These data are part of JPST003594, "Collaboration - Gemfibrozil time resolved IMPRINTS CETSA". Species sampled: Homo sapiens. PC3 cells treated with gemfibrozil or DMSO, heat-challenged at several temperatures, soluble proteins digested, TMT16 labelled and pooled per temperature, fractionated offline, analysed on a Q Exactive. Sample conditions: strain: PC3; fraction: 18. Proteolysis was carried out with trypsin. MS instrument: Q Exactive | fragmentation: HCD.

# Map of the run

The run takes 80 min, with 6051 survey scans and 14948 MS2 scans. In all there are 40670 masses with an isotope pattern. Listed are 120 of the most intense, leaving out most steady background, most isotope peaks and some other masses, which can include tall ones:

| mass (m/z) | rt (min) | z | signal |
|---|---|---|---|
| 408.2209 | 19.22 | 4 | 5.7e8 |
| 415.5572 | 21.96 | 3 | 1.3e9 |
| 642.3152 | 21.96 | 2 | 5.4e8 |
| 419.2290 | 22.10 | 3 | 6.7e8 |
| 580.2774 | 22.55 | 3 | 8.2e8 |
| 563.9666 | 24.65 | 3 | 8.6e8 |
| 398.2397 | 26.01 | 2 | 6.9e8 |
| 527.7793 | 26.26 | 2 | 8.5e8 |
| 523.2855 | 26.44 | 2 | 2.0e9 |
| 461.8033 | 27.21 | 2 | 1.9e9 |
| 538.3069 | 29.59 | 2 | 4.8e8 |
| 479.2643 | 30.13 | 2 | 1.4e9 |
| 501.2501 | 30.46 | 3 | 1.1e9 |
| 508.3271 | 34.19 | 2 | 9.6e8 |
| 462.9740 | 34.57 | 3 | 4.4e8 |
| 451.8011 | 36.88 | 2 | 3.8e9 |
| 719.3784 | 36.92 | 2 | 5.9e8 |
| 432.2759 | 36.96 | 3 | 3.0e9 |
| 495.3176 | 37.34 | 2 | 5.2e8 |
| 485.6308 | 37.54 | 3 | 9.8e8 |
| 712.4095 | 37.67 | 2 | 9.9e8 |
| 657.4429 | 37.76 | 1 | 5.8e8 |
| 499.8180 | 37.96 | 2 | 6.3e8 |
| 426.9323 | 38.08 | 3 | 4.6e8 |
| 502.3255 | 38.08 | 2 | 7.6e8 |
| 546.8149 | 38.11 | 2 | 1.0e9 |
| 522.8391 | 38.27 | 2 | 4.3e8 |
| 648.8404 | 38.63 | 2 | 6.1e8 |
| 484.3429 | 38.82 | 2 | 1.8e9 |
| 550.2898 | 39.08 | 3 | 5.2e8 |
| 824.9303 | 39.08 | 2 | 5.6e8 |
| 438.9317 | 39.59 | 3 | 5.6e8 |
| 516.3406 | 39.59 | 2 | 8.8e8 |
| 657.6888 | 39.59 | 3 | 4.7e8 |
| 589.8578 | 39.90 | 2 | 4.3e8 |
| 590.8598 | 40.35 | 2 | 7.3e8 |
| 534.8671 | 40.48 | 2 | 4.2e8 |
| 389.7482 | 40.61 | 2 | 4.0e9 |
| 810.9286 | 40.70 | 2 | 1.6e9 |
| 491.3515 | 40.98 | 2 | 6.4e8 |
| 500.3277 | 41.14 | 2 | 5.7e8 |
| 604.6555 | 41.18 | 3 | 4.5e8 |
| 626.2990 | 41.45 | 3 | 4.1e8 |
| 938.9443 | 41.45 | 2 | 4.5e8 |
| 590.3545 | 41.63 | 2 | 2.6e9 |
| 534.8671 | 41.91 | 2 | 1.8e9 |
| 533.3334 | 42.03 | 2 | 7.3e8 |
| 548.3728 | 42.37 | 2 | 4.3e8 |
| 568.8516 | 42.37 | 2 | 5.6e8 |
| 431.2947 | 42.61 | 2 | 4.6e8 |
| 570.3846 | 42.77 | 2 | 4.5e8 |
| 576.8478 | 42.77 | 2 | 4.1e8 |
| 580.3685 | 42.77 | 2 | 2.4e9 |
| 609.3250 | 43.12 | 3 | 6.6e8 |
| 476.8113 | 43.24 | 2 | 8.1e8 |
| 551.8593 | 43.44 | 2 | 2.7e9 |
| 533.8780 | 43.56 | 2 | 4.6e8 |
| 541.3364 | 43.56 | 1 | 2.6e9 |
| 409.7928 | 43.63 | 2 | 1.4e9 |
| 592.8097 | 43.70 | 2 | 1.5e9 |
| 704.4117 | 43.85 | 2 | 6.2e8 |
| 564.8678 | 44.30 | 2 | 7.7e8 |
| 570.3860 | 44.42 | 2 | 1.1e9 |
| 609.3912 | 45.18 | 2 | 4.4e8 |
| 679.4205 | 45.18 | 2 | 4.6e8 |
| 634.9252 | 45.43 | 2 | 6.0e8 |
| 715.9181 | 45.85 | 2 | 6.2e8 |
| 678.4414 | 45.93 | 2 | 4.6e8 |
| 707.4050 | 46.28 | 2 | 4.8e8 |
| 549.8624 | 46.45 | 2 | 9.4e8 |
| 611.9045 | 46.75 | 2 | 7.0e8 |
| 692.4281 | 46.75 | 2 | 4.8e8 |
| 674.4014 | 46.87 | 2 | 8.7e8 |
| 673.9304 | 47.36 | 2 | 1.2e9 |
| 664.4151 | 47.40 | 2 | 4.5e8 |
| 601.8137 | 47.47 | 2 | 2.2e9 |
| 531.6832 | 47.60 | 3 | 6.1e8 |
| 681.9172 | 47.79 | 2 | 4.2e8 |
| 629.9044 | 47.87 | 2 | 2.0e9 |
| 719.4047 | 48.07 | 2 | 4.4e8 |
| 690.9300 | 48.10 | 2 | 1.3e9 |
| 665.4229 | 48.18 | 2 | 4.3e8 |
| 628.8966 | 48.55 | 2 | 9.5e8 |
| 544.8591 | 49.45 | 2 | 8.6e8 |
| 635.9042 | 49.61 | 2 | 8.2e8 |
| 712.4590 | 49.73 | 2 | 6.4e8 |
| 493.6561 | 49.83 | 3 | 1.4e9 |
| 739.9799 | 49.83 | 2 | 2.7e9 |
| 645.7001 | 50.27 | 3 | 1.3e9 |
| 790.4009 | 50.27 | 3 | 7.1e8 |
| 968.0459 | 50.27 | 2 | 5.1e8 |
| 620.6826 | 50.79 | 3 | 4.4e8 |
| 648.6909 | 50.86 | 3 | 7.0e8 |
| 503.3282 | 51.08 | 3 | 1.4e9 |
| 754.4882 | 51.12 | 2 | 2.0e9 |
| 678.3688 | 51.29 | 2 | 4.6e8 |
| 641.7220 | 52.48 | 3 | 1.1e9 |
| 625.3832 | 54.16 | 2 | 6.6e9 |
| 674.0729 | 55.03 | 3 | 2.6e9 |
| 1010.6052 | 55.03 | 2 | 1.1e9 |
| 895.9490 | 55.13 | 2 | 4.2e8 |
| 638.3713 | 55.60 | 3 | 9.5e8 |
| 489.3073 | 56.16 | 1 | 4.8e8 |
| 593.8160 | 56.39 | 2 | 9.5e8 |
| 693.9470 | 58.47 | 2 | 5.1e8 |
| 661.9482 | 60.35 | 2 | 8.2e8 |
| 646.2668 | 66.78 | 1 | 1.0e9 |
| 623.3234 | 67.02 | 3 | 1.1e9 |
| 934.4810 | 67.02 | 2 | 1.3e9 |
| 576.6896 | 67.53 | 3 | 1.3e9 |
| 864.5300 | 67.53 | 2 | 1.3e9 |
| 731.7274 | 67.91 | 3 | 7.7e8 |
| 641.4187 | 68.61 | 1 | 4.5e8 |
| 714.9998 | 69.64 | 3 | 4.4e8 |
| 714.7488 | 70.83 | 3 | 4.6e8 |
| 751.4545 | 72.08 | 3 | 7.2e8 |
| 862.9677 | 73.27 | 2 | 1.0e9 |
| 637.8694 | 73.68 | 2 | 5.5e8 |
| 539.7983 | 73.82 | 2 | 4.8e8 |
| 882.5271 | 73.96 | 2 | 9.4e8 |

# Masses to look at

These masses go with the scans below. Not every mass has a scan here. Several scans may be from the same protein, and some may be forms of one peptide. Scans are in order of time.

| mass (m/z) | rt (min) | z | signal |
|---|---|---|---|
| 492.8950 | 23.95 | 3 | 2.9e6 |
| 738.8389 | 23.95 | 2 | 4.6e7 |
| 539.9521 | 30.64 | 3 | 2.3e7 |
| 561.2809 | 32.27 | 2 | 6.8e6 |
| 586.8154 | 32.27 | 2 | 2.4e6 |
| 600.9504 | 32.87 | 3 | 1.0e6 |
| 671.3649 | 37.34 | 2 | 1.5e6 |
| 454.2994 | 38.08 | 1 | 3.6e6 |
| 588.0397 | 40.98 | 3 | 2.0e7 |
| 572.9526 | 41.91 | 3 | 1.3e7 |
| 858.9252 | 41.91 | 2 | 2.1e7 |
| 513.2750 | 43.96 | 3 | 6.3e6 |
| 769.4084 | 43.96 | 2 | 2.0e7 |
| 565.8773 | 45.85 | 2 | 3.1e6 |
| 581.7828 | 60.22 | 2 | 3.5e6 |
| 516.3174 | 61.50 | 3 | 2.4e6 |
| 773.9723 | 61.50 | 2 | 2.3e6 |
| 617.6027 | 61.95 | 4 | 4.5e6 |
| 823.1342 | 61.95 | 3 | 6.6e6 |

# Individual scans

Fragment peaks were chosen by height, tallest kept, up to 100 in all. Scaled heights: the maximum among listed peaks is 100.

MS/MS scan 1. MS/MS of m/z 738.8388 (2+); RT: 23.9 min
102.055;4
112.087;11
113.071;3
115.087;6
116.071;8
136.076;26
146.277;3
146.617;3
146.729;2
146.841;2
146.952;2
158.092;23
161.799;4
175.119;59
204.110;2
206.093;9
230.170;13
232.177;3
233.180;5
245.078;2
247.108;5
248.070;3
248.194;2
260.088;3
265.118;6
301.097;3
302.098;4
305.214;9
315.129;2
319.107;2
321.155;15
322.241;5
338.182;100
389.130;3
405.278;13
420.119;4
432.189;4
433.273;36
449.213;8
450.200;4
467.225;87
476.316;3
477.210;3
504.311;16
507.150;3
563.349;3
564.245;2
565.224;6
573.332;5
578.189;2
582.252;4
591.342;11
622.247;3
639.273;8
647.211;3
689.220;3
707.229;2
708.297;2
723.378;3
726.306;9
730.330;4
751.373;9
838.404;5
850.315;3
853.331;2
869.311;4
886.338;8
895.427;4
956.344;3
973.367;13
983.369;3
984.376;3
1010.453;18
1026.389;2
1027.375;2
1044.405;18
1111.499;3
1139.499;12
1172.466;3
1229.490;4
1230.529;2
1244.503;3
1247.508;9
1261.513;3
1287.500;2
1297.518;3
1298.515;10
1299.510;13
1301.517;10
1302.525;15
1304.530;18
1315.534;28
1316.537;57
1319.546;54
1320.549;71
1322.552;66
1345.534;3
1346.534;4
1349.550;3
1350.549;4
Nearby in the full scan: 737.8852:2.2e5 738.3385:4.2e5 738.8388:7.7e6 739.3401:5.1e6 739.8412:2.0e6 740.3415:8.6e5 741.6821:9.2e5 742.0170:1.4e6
Peak assignments: 175.119 [y1 +R] | 338.182 [y2 +Y] | 467.225 [y3 +E] | 582.252 [y4 +D] | 639.273 [y5 +G] | 726.306 [y6 +S] | 886.338 [y7 +C(+57.02)] | 973.367 [y8 +S] | 1044.405 [y9 +A] | 433.273 [b1 +(+304.21)-Q] | 504.311 [b2 +A] | 591.342 [b3 +S] | 751.373 [b4 +C(+57.02)] | 838.404 [b5 +S] | 895.427 [b6 +G] | 1010.453 [b7 +D] | 1139.499 [b8 +E] | 158.092 [y1-NH3] | 321.155 [y2-NH3] | 449.213 [y3-H2O] | 450.200 [y3-NH3] | 564.245 [y4-H2O] | 565.224 [y4-NH3] | 622.247 [y5-NH3] | 708.297 [y6-H2O] | 869.311 [y7-NH3] | 956.344 [y8-NH3] | 1026.389 [y9-H2O] | 1027.375 [y9-NH3] | 573.332 [b3-H2O] | 405.278 [a1] | 476.316 [a2] | 563.349 [a3] | 723.378 [a4] | 1111.499 [a8] | 730.330 [p-NH3²⁺] | 245.078 [internal-DE] | 248.070 [internal-SC(+57.02)] | 260.088 [internal-SGD] | 301.097 [internal-ASC(+57.02)-H2O] | 302.098 [internal-GDE] | 319.107 [internal-ASC(+57.02)] | 389.130 [internal-SGDE] | 420.119 [internal-C(+57.02)SGD] | 102.055 [E immonium] | 112.087 [R-NH3 immonium] | 136.076 [Y immonium] | 305.214 [tag ion]
Potential peptides:
* (+304.21)-QASC(+57.02)SGDEYR: very strong, 99%
Protein: Phosphoacetylglucosamine mutase (PGM3, O95394)

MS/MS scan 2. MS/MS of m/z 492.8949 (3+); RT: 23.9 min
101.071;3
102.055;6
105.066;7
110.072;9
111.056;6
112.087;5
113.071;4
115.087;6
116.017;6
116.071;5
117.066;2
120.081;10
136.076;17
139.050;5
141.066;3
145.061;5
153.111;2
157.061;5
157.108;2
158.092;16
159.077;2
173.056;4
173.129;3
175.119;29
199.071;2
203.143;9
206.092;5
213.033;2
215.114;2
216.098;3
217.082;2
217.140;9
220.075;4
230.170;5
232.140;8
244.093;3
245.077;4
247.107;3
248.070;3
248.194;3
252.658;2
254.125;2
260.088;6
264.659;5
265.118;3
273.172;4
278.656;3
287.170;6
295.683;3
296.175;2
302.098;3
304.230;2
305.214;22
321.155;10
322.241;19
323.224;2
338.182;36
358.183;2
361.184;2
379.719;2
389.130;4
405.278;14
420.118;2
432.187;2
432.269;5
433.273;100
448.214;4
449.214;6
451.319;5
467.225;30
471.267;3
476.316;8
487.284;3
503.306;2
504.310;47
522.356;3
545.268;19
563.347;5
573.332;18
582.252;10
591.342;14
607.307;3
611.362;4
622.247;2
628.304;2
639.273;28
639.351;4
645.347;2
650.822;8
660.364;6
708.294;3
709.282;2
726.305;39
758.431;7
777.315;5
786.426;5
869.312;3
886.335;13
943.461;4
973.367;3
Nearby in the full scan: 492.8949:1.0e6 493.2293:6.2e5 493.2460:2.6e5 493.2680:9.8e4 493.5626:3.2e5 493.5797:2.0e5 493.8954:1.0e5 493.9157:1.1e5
Same neutral mass as scan 1, at another charge and at about the same time. Recurring here: scan 1's y1, y2, y3, y4, y5, y6, y7 and y8.
Peak assignments: 175.119 [y1 +R] | 338.182 [y2 +Y] | 467.225 [y3 +E] | 582.252 [y4 +D] | 639.273 [y5 +G] | 726.305 [y6 +S] | 886.335 [y7 +C(+57.02)] | 973.367 [y8 +S] | 433.273 [b1 +(+304.21)-Q] | 504.310 [b2 +A] | 591.342 [b3 +S] | 157.108 [y1-H2O] | 158.092 [y1-NH3] | 321.155 [y2-NH3] | 449.214 [y3-H2O] | 622.247 [y5-NH3] | 708.294 [y6-H2O] | 709.282 [y6-NH3] | 869.312 [y7-NH3] | 487.284 [b2-NH3] | 573.332 [b3-H2O] | 405.278 [a1] | 476.316 [a2] | 563.347 [a3] | 117.066 [internal-SG-CO] | 141.066 [internal-AS-H2O] | 145.061 [internal-SG] | 159.077 [internal-AS] | 173.056 [internal-GD] | 217.082 [internal-DE-CO] | 220.075 [internal-SC(+57.02)-CO] | 245.077 [internal-DE] | 248.070 [internal-SC(+57.02)] | 260.088 [internal-SGD] | 302.098 [internal-GDE] | 389.130 [internal-SGDE] | 420.118 [internal-C(+57.02)SGD] | 101.071 [Q immonium] | 102.055 [E immonium] | 112.087 [R-NH3 immonium] | 136.076 [Y immonium] | 305.214 [tag ion]
Potential peptides:
* (+304.21)-QASC(+57.02)SGDEYR: very strong, 99%
Protein: Phosphoacetylglucosamine mutase (PGM3, O95394)

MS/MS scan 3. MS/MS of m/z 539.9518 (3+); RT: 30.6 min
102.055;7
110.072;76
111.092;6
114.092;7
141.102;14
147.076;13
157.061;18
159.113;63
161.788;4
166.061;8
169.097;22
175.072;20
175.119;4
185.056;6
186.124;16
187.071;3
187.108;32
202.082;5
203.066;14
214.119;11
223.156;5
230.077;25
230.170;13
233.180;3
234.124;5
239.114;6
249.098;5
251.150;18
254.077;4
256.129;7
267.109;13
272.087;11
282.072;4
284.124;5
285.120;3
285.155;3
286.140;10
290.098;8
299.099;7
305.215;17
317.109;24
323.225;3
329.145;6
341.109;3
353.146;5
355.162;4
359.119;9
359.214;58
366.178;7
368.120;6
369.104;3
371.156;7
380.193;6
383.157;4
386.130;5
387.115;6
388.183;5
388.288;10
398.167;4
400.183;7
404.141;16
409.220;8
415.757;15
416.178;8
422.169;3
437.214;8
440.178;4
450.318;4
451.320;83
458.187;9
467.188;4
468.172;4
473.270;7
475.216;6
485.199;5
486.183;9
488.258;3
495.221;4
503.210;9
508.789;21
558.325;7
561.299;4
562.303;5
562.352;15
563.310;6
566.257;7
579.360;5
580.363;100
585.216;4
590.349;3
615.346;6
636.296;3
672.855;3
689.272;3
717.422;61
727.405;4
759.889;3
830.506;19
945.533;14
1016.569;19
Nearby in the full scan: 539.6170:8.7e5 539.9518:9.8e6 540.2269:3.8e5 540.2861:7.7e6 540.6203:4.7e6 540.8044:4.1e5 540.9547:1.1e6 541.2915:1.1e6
Peak assignments: 451.320 [y1 +K(+304.21)] | 580.363 [y2 +E] | 717.422 [y3 +H] | 359.214 [y3²⁺] | 830.506 [y4 +L] | 415.757 [y4²⁺] | 945.533 [y5 +D] | 473.270 [y5²⁺] | 1016.569 [y6 +A] | 508.789 [y6²⁺] | 558.325 [y7²⁺ +V] | 615.346 [y8²⁺ +N] | 672.855 [y9²⁺ +D] | 759.889 [y11²⁺ +SS] | 187.108 [b2 +VS] | 503.210 [b5 +SDN] | 562.352 [y2-H2O] | 169.097 [b2-H2O] | 256.129 [b3-H2O] | 371.156 [b4-H2O] | 485.199 [b5-H2O] | 486.183 [b5-NH3] | 159.113 [a2] | 475.216 [a5] | 147.076 [internal-SS-CO] | 157.061 [internal-SS-H2O] | 175.072 [internal-SS] | 185.056 [internal-SD-H2O] | 186.124 [internal-NV-CO] | 187.071 [internal-AD] | 202.082 [internal-DN-CO] | 203.066 [internal-SD] | 214.119 [internal-NV] | 223.156 [internal-LH-CO] | 230.077 [internal-DN] | 239.114 [internal-HE-CO] | 249.098 [internal-HE-H2O] | 251.150 [internal-LH] | 267.109 [internal-HE] | 272.087 [internal-SSD-H2O] | 285.155 [internal-NVA] | 286.140 [internal-VAD] | 290.098 [internal-SSD] | 299.099 [internal-SDN-H2O] | 317.109 [internal-SDN] | 329.145 [internal-DNV] | 366.178 [internal-DLH] | 380.193 [internal-LHE] | 400.183 [internal-DNVA] | 404.141 [internal-SSDN] | 416.178 [internal-SDNV] | 437.214 [internal-ADLH] | 495.221 [internal-DLHE] | 102.055 [E immonium] | 110.072 [H immonium] | 305.215 [tag ion]
Potential peptides:
* VSSDNVADLHEK(+304.21): very strong, 99%
Protein: Proteasome subunit beta type-5 (PSMB5, P28074)

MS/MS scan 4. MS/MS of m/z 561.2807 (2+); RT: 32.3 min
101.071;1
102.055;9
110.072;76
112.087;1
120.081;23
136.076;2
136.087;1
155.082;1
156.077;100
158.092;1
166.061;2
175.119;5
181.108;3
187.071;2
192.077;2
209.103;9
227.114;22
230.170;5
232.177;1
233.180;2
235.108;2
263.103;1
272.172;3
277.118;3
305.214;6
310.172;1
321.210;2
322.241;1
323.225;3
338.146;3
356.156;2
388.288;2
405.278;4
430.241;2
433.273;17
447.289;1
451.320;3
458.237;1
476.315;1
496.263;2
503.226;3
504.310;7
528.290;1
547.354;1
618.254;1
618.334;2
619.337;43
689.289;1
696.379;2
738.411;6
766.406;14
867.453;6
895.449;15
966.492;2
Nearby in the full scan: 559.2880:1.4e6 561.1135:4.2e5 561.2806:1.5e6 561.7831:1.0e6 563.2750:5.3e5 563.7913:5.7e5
Peak assignments: 156.077 [y1 +H] | 227.114 [y2 +A] | 356.156 [y3 +E] | 503.226 [y4 +F] | 618.254 [y5 +D] | 689.289 [y6 +A] | 433.273 [b1 +(+304.21)-Q] | 504.310 [b2 +A] | 619.337 [b3 +D] | 766.406 [b4 +F] | 895.449 [b5 +E] | 966.492 [b6 +A] | 209.103 [y2-H2O] | 338.146 [y3-H2O] | 405.278 [a1] | 476.315 [a2] | 738.411 [a4] | 867.453 [a5] | 187.071 [internal-AD] | 235.108 [internal-DF-CO] | 263.103 [internal-DF] | 277.118 [internal-FE] | 101.071 [Q immonium] | 102.055 [E immonium] | 110.072 [H immonium] | 120.081 [F immonium] | 305.214 [tag ion]
Potential peptides:
* (+304.21)-QADFEAH: very strong, 99%
Protein: GMP synthase [glutamine-hydrolyzing] (GMPS, P49915)

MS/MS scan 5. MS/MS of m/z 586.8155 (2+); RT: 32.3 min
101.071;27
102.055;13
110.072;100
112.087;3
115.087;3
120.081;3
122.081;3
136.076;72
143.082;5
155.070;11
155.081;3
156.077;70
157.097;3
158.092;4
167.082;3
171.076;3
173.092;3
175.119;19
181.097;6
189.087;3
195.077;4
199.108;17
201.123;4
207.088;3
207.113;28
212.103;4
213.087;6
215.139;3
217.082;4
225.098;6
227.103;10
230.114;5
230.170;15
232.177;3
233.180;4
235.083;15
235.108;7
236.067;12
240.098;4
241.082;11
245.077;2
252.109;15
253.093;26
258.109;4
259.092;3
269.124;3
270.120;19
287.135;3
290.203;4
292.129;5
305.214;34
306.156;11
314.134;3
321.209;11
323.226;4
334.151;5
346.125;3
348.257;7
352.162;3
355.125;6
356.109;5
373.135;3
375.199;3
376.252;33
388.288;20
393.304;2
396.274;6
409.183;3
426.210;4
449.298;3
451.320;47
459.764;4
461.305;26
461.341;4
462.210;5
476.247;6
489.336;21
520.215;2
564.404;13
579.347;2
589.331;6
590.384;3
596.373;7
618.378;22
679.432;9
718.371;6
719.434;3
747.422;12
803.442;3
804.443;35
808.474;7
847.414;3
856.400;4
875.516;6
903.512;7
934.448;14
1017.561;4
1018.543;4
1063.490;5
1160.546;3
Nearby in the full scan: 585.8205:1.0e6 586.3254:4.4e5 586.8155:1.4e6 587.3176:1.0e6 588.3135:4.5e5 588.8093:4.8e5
Peak assignments: 156.077 [y1 +H] | 270.120 [y2 +N] | 426.210 [y4 +GV] | 376.252 [b1 +(+304.21)-A] | 489.336 [b2 +I] | 618.378 [b3 +E] | 747.422 [b4 +E] | 804.443 [b5 +G] | 903.512 [b6 +V] | 1017.561 [b7 +N] | 252.109 [y2-H2O] | 253.093 [y2-NH3] | 352.162 [y3-NH3] | 409.183 [y4-NH3] | 269.124 [y5-H2O²⁺] | 348.257 [a1] | 461.341 [a2] | 590.384 [a3] | 875.516 [a6] | 102.055 [E immonium] | 110.072 [H immonium] | 305.214 [tag ion]
Potential peptides:
* (+304.21)-AIEEGVNH: very strong, 99%
Protein: Glucosamine-6-phosphate deaminase 1 (GNPDA1, P46926) (or a close relative)

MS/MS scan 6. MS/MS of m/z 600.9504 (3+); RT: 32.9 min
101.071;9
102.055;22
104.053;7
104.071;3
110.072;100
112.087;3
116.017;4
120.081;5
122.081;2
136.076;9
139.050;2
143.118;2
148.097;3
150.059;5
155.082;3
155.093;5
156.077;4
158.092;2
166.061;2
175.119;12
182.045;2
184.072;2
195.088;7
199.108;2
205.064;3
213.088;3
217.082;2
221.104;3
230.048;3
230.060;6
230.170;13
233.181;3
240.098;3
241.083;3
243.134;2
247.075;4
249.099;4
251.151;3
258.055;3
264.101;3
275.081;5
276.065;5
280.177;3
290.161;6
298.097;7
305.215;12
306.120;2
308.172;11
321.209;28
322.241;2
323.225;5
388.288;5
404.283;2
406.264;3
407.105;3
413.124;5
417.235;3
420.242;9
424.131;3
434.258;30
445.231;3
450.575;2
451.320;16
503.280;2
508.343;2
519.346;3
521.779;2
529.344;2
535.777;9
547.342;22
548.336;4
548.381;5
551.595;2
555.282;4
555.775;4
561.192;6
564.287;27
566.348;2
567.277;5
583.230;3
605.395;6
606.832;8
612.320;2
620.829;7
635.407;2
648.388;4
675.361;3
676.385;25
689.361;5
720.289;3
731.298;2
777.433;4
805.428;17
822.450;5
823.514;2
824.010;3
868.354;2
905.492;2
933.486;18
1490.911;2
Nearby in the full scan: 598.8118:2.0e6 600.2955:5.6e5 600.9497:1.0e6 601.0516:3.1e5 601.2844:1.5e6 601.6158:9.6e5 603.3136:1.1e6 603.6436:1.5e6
Peak assignments: 150.059 [y1 +M] | 264.101 [y2 +N] | 424.131 [y3 +C(+57.02)] | 561.192 [y4 +H] | 731.298 [y6 +GI] | 868.354 [y7 +H] | 434.258 [b1 +(+304.21)-E] | 547.342 [b2 +L] | 676.385 [b3 +E] | 805.428 [b4 +E] | 933.486 [b5 +Q] | 535.777 [b6²⁺ +H] | 564.287 [b7²⁺ +G] | 620.829 [b8²⁺ +I] | 689.361 [b9²⁺ +H] | 247.075 [y2-NH3] | 407.105 [y3-NH3] | 555.282 [b7-H2O²⁺] | 555.775 [b7-NH3²⁺] | 612.320 [b8-NH3²⁺] | 406.264 [a1] | 519.346 [a2] | 648.388 [a3] | 777.433 [a4] | 905.492 [a5] | 195.088 [internal-HG] | 243.134 [internal-LE] | 251.151 [internal-IH] | 275.081 [internal-C(+57.02)N] | 298.097 [internal-HC(+57.02)] | 308.172 [internal-HGI] | 445.231 [internal-HGIH] | 101.071 [Q immonium] | 102.055 [E immonium] | 104.053 [M immonium] | 110.072 [H immonium] | 305.215 [tag ion]
Potential peptides:
* (+304.21)-ELEEQHGIHC(+57.02)NM: very strong, 99%
Protein: Transaldolase (TALDO1, P37837)

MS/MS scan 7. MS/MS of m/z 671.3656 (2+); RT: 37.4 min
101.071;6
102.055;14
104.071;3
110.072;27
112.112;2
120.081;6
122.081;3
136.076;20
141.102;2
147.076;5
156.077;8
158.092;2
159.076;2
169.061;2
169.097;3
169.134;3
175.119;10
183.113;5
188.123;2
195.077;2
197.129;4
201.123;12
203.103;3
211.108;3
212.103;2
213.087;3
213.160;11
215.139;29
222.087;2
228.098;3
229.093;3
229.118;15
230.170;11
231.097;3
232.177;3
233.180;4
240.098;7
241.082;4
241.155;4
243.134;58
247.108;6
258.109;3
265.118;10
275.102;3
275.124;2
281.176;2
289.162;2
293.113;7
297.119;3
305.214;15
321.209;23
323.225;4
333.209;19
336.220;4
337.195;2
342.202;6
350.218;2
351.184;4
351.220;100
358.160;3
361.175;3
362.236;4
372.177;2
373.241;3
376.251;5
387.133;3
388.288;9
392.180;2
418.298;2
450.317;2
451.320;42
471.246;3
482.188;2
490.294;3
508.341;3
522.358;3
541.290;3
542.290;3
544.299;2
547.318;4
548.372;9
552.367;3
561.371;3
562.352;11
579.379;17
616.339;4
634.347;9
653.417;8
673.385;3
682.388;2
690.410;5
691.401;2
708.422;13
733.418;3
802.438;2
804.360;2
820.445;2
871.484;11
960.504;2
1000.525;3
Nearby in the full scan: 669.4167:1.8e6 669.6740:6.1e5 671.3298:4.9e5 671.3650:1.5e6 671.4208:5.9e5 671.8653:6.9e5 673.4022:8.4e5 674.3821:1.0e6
Peak assignments: 451.320 [y1 +K(+304.21)] | 579.379 [y2 +Q] | 708.422 [y3 +E] | 871.484 [y4 +Y] | 1000.525 [y5 +E] | 243.134 [b2 +LE] | 342.202 [b3 +V] | 471.246 [b4 +E] | 561.371 [y2-H2O] | 562.352 [y2-NH3] | 690.410 [y3-H2O] | 691.401 [y3-NH3] | 215.139 [a2] | 358.160 [internal-EVE] | 392.180 [internal-VEY] | 101.071 [Q immonium] | 102.055 [E immonium] | 136.076 [Y immonium] | 305.214 [tag ion]
Potential peptides:
* LEVEYEQK(+304.21): very strong, 99%
Protein: WW domain-binding protein 11 (WBP11, Q9Y2W2)

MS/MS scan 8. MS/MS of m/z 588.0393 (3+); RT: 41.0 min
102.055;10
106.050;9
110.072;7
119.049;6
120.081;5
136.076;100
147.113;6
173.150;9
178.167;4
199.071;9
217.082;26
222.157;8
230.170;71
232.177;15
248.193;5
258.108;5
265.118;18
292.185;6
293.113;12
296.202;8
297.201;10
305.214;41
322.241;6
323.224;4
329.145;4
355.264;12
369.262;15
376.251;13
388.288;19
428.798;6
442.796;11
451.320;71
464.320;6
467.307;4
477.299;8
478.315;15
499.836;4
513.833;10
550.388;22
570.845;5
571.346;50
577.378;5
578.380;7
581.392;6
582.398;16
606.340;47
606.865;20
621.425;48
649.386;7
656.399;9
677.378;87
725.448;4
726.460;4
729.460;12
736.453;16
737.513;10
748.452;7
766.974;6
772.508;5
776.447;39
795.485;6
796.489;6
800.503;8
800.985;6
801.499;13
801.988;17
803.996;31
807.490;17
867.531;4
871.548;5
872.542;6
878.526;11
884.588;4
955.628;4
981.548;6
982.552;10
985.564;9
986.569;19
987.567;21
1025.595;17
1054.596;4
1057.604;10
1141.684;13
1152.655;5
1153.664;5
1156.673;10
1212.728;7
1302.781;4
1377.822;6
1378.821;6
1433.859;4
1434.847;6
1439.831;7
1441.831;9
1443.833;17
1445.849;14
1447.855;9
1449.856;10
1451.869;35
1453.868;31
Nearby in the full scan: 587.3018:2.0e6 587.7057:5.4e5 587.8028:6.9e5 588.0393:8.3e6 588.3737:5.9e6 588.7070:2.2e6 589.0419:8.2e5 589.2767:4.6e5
Peak assignments: 451.320 [y1 +K(+304.21)] | 550.388 [y2 +V] | 621.425 [y3 +A] | 736.453 [y4 +D] | 807.490 [y5 +A] | 878.526 [y6 +A] | 1025.595 [y7 +F] | 737.513 [b1 +(+304.21)-K(+304.21)] | 369.262 [b1²⁺] | 884.588 [b2 +F] | 442.796 [b2²⁺] | 955.628 [b3 +A] | 478.315 [b3²⁺] | 513.833 [b4²⁺ +A] | 1141.684 [b5 +D] | 571.346 [b5²⁺] | 1212.728 [b6 +A] | 606.865 [b6²⁺] | 656.399 [b7²⁺ +V] | 258.108 [internal-AAD] | 329.145 [internal-AADA] | 120.081 [F immonium] | 305.214 [tag ion]
Potential peptides:
* (+304.21)-K(+304.21)FAADAVK(+304.21): very strong, 99%
Protein: Transaldolase (TALDO1, P37837)

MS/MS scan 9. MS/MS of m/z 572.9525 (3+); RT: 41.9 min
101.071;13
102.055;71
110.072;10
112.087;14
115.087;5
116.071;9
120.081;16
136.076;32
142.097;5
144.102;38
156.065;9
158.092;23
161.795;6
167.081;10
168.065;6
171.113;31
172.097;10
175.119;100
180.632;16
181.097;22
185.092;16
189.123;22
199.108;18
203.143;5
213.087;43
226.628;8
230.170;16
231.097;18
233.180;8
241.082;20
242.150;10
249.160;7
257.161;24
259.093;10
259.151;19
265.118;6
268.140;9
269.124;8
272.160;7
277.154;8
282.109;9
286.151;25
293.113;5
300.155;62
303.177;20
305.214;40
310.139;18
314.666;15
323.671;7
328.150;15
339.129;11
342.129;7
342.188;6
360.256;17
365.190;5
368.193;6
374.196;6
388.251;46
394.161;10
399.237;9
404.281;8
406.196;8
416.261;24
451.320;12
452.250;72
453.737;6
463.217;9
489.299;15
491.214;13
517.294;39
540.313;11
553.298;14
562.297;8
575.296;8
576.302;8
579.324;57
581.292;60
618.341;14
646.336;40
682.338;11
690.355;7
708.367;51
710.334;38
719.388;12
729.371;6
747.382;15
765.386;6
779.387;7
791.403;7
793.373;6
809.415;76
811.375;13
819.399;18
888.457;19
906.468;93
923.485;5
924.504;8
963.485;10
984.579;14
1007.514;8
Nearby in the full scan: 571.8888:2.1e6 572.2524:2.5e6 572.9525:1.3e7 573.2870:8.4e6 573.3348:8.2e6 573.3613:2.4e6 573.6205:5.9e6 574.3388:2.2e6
Peak assignments: 175.119 [y1 +R] | 303.177 [y2 +Q] | 416.261 [y3 +L] | 579.324 [y4 +Y] | 708.367 [y5 +E] | 809.415 [y6 +T] | 906.468 [y7 +P] | 453.737 [y7²⁺] | 1007.514 [y8 +T] | 452.250 [b1 +(+304.21)-M(+15.99)] | 581.292 [b2 +E] | 710.334 [b3 +E] | 811.375 [b4 +T] | 158.092 [y1-NH3] | 286.151 [y2-NH3] | 399.237 [y3-NH3] | 562.297 [y4-NH3] | 690.355 [y5-H2O] | 791.403 [y6-H2O] | 888.457 [y7-H2O] | 517.294 [b2-CH4SO] | 646.336 [b3-CH4SO] | 747.382 [b4-CH4SO] | 793.373 [b4-H2O] | 553.298 [a2] | 682.338 [a3] | 171.113 [internal-TP-CO] | 181.097 [internal-TP-H2O] | 199.108 [internal-TP] | 213.087 [internal-ET-H2O] | 231.097 [internal-ET] | 241.082 [internal-EE-H2O] | 242.150 [internal-LQ] | 249.160 [internal-YL-CO] | 259.093 [internal-EE] | 265.118 [internal-EY-CO] | 277.154 [internal-YL] | 293.113 [internal-EY] | 300.155 [internal-TPT] | 310.139 [internal-ETP-H2O] | 328.150 [internal-ETP] | 394.161 [internal-TEY] | 406.196 [internal-EYL] | 491.214 [internal-PTEY] | 101.071 [Q immonium] | 102.055 [E immonium] | 112.087 [R-NH3 immonium] | 136.076 [Y immonium] | 305.214 [tag ion]
Potential peptides:
* (+304.21)-M(+15.99)EETPTEYLQR: very strong, 99%
Protein: ATP-binding cassette sub-family F member 1 (ABCF1, Q8NE71)

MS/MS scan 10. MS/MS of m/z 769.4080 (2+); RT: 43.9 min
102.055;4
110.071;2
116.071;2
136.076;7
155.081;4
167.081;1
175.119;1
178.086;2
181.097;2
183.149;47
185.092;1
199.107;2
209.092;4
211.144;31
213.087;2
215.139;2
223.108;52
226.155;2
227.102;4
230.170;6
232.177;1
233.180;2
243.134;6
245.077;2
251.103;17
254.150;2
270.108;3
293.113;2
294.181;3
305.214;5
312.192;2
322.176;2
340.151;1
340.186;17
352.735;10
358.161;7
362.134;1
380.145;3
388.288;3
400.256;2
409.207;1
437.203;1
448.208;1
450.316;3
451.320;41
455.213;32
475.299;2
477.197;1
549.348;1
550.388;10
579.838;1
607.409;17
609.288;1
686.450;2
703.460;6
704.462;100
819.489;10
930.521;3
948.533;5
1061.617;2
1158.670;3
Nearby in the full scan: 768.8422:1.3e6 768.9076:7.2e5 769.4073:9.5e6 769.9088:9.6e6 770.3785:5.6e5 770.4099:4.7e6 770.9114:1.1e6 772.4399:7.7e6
Peak assignments: 451.320 [y1 +K(+304.21)] | 550.388 [y2 +V] | 607.409 [y3 +G] | 704.462 [y4 +P] | 819.489 [y5 +D] | 948.533 [y6 +E] | 1061.617 [y7 +L] | 1158.670 [y8 +P] | 579.838 [y8²⁺] | 251.103 [b2 +SY] | 380.145 [b3 +E] | 477.197 [b4 +P] | 686.450 [y4-H2O] | 930.521 [y6-H2O] | 362.134 [b3-H2O] | 223.108 [a2] | 155.081 [internal-PG] | 183.149 [internal-PL-CO] | 185.092 [internal-DP-CO] | 199.107 [internal-EP-CO] | 209.092 [internal-EP-H2O] | 211.144 [internal-PL] | 213.087 [internal-DP] | 215.139 [internal-LE-CO] | 227.102 [internal-EP] | 243.134 [internal-LE] | 245.077 [internal-ED] | 254.150 [internal-PGV] | 270.108 [internal-DPG] | 293.113 [internal-YE] | 322.176 [internal-EPL-H2O] | 340.151 [internal-LED-H2O] | 340.186 [internal-EPL] | 358.161 [internal-LED] | 455.213 [internal-PLED] | 609.288 [internal-PLEDPG] | 102.055 [E immonium] | 136.076 [Y immonium] | 305.214 [tag ion]
Potential peptides:
* SYEPLEDPGVK(+304.21): very strong, 99%
Protein: Transaldolase (TALDO1, P37837)

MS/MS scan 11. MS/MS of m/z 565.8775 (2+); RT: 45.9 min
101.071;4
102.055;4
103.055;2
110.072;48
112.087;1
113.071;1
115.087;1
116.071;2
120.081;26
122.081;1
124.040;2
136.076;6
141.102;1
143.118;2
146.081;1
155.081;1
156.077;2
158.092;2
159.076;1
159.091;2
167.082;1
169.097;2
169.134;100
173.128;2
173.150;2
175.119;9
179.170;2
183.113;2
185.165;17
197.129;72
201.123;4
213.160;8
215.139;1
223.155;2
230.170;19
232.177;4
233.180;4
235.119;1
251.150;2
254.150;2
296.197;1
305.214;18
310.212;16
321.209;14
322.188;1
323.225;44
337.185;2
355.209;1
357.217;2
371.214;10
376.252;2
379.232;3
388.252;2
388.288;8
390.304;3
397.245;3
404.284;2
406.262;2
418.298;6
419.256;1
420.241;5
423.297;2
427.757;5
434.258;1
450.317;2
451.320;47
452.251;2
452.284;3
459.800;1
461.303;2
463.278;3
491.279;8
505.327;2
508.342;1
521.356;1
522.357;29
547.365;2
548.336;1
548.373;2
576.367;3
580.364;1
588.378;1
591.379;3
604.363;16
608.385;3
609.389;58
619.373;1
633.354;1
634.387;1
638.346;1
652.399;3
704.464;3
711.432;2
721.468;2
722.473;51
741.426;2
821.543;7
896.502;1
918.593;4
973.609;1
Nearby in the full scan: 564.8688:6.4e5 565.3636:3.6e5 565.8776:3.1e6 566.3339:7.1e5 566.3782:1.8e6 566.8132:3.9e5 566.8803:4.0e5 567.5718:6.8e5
Peak assignments: 451.320 [y1 +K(+304.21)] | 722.473 [y4 +LSA] | 821.543 [y5 +V] | 918.593 [y6 +P] | 459.800 [y6²⁺] | 213.160 [b2 +LV] | 310.212 [b3 +P] | 505.327 [y2-NH3] | 591.379 [y3-H2O] | 704.464 [y4-H2O] | 185.165 [a2] | 296.197 [internal-VPV] | 397.245 [internal-PVLS] | 305.214 [tag ion]
Potential peptides:
* LVPVLSAK(+304.21): very strong, 99%
Protein: Transaldolase (TALDO1, P37837)

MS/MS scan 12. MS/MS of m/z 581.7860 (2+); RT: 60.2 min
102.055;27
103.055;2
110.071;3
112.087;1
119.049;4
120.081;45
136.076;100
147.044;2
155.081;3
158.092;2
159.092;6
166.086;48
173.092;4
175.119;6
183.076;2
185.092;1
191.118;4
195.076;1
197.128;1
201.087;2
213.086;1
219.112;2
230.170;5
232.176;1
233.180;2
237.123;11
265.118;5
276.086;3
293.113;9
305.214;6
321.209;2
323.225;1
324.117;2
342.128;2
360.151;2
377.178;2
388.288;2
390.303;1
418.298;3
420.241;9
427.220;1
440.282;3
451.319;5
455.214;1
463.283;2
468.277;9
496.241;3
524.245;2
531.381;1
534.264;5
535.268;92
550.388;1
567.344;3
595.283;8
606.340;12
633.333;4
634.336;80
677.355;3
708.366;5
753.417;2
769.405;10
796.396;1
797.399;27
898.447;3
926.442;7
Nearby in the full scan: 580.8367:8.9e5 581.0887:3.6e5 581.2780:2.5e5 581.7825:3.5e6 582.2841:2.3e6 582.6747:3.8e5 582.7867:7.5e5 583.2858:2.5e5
Peak assignments: 166.086 [y1 +F] | 237.123 [y2 +A] | 420.241 [b1 +(+304.21)-D] | 535.268 [b2 +D] | 634.336 [b3 +V] | 797.399 [b4 +Y] | 926.442 [b5 +E] | 219.112 [y2-H2O] | 606.340 [a3] | 769.405 [a4] | 898.447 [a5] | 173.092 [internal-EA-CO] | 183.076 [internal-EA-H2O] | 201.087 [internal-EA] | 265.118 [internal-YE-CO] | 293.113 [internal-YE] | 102.055 [E immonium] | 120.081 [F immonium] | 136.076 [Y immonium] | 305.214 [tag ion]
Potential peptides:
* (+304.21)-DDVYEAF: strong, 90%
Protein: WW domain-binding protein 11 (WBP11, Q9Y2W2)

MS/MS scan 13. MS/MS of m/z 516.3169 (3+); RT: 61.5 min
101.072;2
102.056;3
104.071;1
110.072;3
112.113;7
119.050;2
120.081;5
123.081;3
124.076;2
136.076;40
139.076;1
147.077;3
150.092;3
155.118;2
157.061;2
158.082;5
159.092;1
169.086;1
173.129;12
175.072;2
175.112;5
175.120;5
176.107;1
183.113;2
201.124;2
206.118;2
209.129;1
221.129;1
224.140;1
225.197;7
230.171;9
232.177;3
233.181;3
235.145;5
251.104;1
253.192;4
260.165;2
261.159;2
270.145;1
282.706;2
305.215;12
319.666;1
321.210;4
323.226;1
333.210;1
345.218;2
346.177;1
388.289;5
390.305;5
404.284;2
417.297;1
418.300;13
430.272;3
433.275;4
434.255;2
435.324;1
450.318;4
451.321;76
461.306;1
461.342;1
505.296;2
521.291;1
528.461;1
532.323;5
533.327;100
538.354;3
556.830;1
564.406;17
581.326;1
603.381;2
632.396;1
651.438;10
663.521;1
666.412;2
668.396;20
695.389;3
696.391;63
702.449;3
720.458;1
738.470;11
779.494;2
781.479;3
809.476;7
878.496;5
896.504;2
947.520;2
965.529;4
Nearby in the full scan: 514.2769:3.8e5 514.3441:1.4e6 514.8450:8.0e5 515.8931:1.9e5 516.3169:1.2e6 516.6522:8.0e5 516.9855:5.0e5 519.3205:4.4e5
Peak assignments: 451.321 [y1 +K(+304.21)] | 564.406 [y2 +L] | 282.706 [y2²⁺] | 651.438 [y3 +S] | 738.470 [y4 +S] | 418.300 [b1 +(+304.21)-L] | 533.327 [b2 +D] | 696.391 [b3 +Y] | 809.476 [b4 +L] | 896.504 [b5 +S] | 720.458 [y4-H2O] | 878.496 [b5-H2O] | 965.529 [b6-H2O] | 390.305 [a1] | 668.396 [a3] | 781.479 [a4] | 147.077 [internal-SS-CO] | 157.061 [internal-SS-H2O] | 173.129 [internal-LS-CO] | 175.072 [internal-SS] | 183.113 [internal-LS-H2O] | 201.124 [internal-LS] | 136.076 [Y immonium] | 305.215 [tag ion]
Potential peptides:
* (+304.21)-LDYLSSLK(+304.21): very strong, 99%
Protein: Amino acid transporter heavy chain SLC3A2 (SLC3A2, P08195)

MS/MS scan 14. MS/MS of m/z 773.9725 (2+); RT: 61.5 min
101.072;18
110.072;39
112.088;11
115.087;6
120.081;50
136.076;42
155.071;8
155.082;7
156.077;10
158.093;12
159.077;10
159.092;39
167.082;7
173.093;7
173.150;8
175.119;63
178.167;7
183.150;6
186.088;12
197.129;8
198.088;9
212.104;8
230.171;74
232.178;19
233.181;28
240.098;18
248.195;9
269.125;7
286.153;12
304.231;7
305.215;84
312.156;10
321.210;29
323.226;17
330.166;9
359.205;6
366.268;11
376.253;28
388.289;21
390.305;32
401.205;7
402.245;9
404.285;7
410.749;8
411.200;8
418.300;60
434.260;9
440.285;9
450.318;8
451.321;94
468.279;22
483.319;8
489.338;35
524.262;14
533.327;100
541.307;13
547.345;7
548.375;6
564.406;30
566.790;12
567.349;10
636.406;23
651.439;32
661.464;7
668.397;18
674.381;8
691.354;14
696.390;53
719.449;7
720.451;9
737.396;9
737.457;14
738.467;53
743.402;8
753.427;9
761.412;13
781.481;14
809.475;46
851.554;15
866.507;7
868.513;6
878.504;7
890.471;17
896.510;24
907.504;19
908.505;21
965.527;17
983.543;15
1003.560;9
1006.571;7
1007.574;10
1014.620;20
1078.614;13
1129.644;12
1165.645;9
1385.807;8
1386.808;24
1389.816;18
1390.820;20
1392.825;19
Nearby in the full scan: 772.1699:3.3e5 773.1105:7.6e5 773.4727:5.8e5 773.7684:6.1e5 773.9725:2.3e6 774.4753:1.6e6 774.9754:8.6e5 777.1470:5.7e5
The same neutral mass as scan 13, at another charge and at about the same time. Shared peaks include that scan's b2, b3, b4, b5, y1, y2, y3 and y4.
Peak assignments: 451.321 [y1 +K(+304.21)] | 564.406 [y2 +L] | 651.439 [y3 +S] | 738.467 [y4 +S] | 851.554 [y5 +L] | 1014.620 [y6 +Y] | 1129.644 [y7 +D] | 418.300 [b1 +(+304.21)-L] | 533.327 [b2 +D] | 696.390 [b3 +Y] | 809.475 [b4 +L] | 896.510 [b5 +S] | 983.543 [b6 +S] | 878.504 [b5-H2O] | 965.527 [b6-H2O] | 1078.614 [b7-H2O] | 390.305 [a1] | 668.397 [a3] | 781.481 [a4] | 868.513 [a5] | 136.076 [Y immonium] | 305.215 [tag ion]
Potential peptides:
* (+304.21)-LDYLSSLK(+304.21): very strong, 99%
Protein: Amino acid transporter heavy chain SLC3A2 (SLC3A2, P08195)

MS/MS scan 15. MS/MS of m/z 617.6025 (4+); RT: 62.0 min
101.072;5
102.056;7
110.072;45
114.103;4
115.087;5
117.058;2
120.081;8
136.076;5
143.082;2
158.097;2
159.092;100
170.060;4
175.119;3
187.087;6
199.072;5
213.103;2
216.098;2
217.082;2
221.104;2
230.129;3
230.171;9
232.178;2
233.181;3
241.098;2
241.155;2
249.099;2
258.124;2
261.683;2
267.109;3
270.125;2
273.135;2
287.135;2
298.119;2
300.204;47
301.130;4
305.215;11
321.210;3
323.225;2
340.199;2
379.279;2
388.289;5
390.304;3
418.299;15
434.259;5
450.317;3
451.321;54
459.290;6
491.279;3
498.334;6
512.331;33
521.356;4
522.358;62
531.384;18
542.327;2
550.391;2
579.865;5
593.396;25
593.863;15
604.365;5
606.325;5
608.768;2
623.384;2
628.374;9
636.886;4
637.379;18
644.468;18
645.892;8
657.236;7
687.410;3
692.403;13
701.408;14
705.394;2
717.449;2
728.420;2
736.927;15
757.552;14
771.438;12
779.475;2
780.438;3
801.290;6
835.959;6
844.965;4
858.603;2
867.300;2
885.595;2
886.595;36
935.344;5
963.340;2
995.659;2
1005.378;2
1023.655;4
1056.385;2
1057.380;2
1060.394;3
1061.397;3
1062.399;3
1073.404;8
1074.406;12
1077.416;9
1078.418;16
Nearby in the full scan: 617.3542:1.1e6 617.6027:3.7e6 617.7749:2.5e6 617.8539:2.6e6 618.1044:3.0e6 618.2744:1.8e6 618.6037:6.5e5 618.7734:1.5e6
Peak assignments: 451.321 [y1 +K(+304.21)] | 522.358 [y2 +A] | 261.683 [y2²⁺] | 593.396 [y3 +A] | 779.475 [y4 +W] | 418.299 [b1 +(+304.21)-L] | 531.384 [b2 +I] | 644.468 [b3 +I] | 757.552 [b4 +L] | 886.595 [b5 +E] | 1023.655 [b6 +H] | 512.331 [b6²⁺] | 593.863 [b7²⁺ +Y] | 637.379 [b8²⁺ +S] | 701.408 [b9²⁺ +Q] | 736.927 [b10²⁺ +A] | 780.438 [b11²⁺ +S] | 844.965 [b12²⁺ +E] | 628.374 [b8-H2O²⁺] | 692.403 [b9-H2O²⁺] | 728.420 [b10-NH3²⁺] | 771.438 [b11-H2O²⁺] | 835.959 [b12-H2O²⁺] | 390.304 [a1] | 858.603 [a5] | 995.659 [a6] | 115.087 [internal-AA-CO] | 143.082 [internal-AA] | 199.072 [internal-SE-H2O] | 216.098 [internal-SQ] | 217.082 [internal-SE] | 230.129 [internal-WA-CO] | 249.099 [internal-EH-H2O] | 258.124 [internal-WA] | 267.109 [internal-EH] | 273.135 [internal-HY-CO] | 287.135 [internal-SQA] | 301.130 [internal-HY] | 101.072 [Q immonium] | 102.056 [E immonium] | 110.072 [H immonium] | 136.076 [Y immonium] | 159.092 [W immonium] | 305.215 [tag ion]
Potential peptides:
* (+304.21)-LIILEHYSQASEWAAK(+304.21): very strong, 99%
Protein: Glucosamine-6-phosphate deaminase 1 (GNPDA1, P46926)

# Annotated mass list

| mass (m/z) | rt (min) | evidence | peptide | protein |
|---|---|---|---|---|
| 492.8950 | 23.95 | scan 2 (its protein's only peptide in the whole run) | (+304.21)-QASC(+57.02)SGDEYR | PGM3 (rests on one peptide) |
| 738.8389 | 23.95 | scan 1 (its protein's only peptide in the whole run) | (+304.21)-QASC(+57.02)SGDEYR | PGM3 (rests on one peptide) |
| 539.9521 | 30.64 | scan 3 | VSSDNVADLHEK(+304.21) | PSMB5 |
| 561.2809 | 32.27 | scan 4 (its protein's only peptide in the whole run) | (+304.21)-QADFEAH | GMPS (rests on one peptide) |
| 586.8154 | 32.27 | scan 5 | (+304.21)-AIEEGVNH | GNPDA1 (or a close relative) |
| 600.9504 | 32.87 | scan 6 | (+304.21)-ELEEQHGIHC(+57.02)NM | TALDO1 |
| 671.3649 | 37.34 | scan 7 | LEVEYEQK(+304.21) | WBP11 |
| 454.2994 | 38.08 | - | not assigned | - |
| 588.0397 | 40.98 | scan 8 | (+304.21)-K(+304.21)FAADAVK(+304.21) | TALDO1 |
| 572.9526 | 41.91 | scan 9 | (+304.21)-M(+15.99)EETPTEYLQR | ABCF1 |
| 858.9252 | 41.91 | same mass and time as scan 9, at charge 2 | (+304.21)-M(+15.99)EETPTEYLQR | ABCF1 |
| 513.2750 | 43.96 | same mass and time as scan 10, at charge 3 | SYEPLEDPGVK(+304.21) | TALDO1 |
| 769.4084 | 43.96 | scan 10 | SYEPLEDPGVK(+304.21) | TALDO1 |
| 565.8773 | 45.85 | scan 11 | LVPVLSAK(+304.21) | TALDO1 |
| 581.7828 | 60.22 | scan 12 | (+304.21)-DDVYEAF | WBP11 |
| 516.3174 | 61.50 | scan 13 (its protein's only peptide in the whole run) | (+304.21)-LDYLSSLK(+304.21) | SLC3A2 (rests on one peptide) |
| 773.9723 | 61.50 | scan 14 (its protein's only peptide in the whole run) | (+304.21)-LDYLSSLK(+304.21) | SLC3A2 (rests on one peptide) |
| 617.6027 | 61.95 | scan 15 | (+304.21)-LIILEHYSQASEWAAK(+304.21) | GNPDA1 |
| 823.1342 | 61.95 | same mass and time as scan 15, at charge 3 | (+304.21)-LIILEHYSQASEWAAK(+304.21) | GNPDA1 |

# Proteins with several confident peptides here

- Scans 5 and 15: 2 peptides of Glucosamine-6-phosphate deaminase 1 (GNPDA1, P46926). These scans cover residues 3-18 and 215-222 of its 289 residues. 1 of the peptides could also come from a close relative.
- Scans 6, 8, 10 and 11: 4 peptides of Transaldolase (TALDO1, P37837). These scans cover residues 155-166, 205-215, 270-277 and 314-321 of its 337 residues.
- Scans 7 and 12: 2 peptides of WW domain-binding protein 11 (WBP11, Q9Y2W2). These scans cover residues 110-117 and 627-633 of its 641 residues.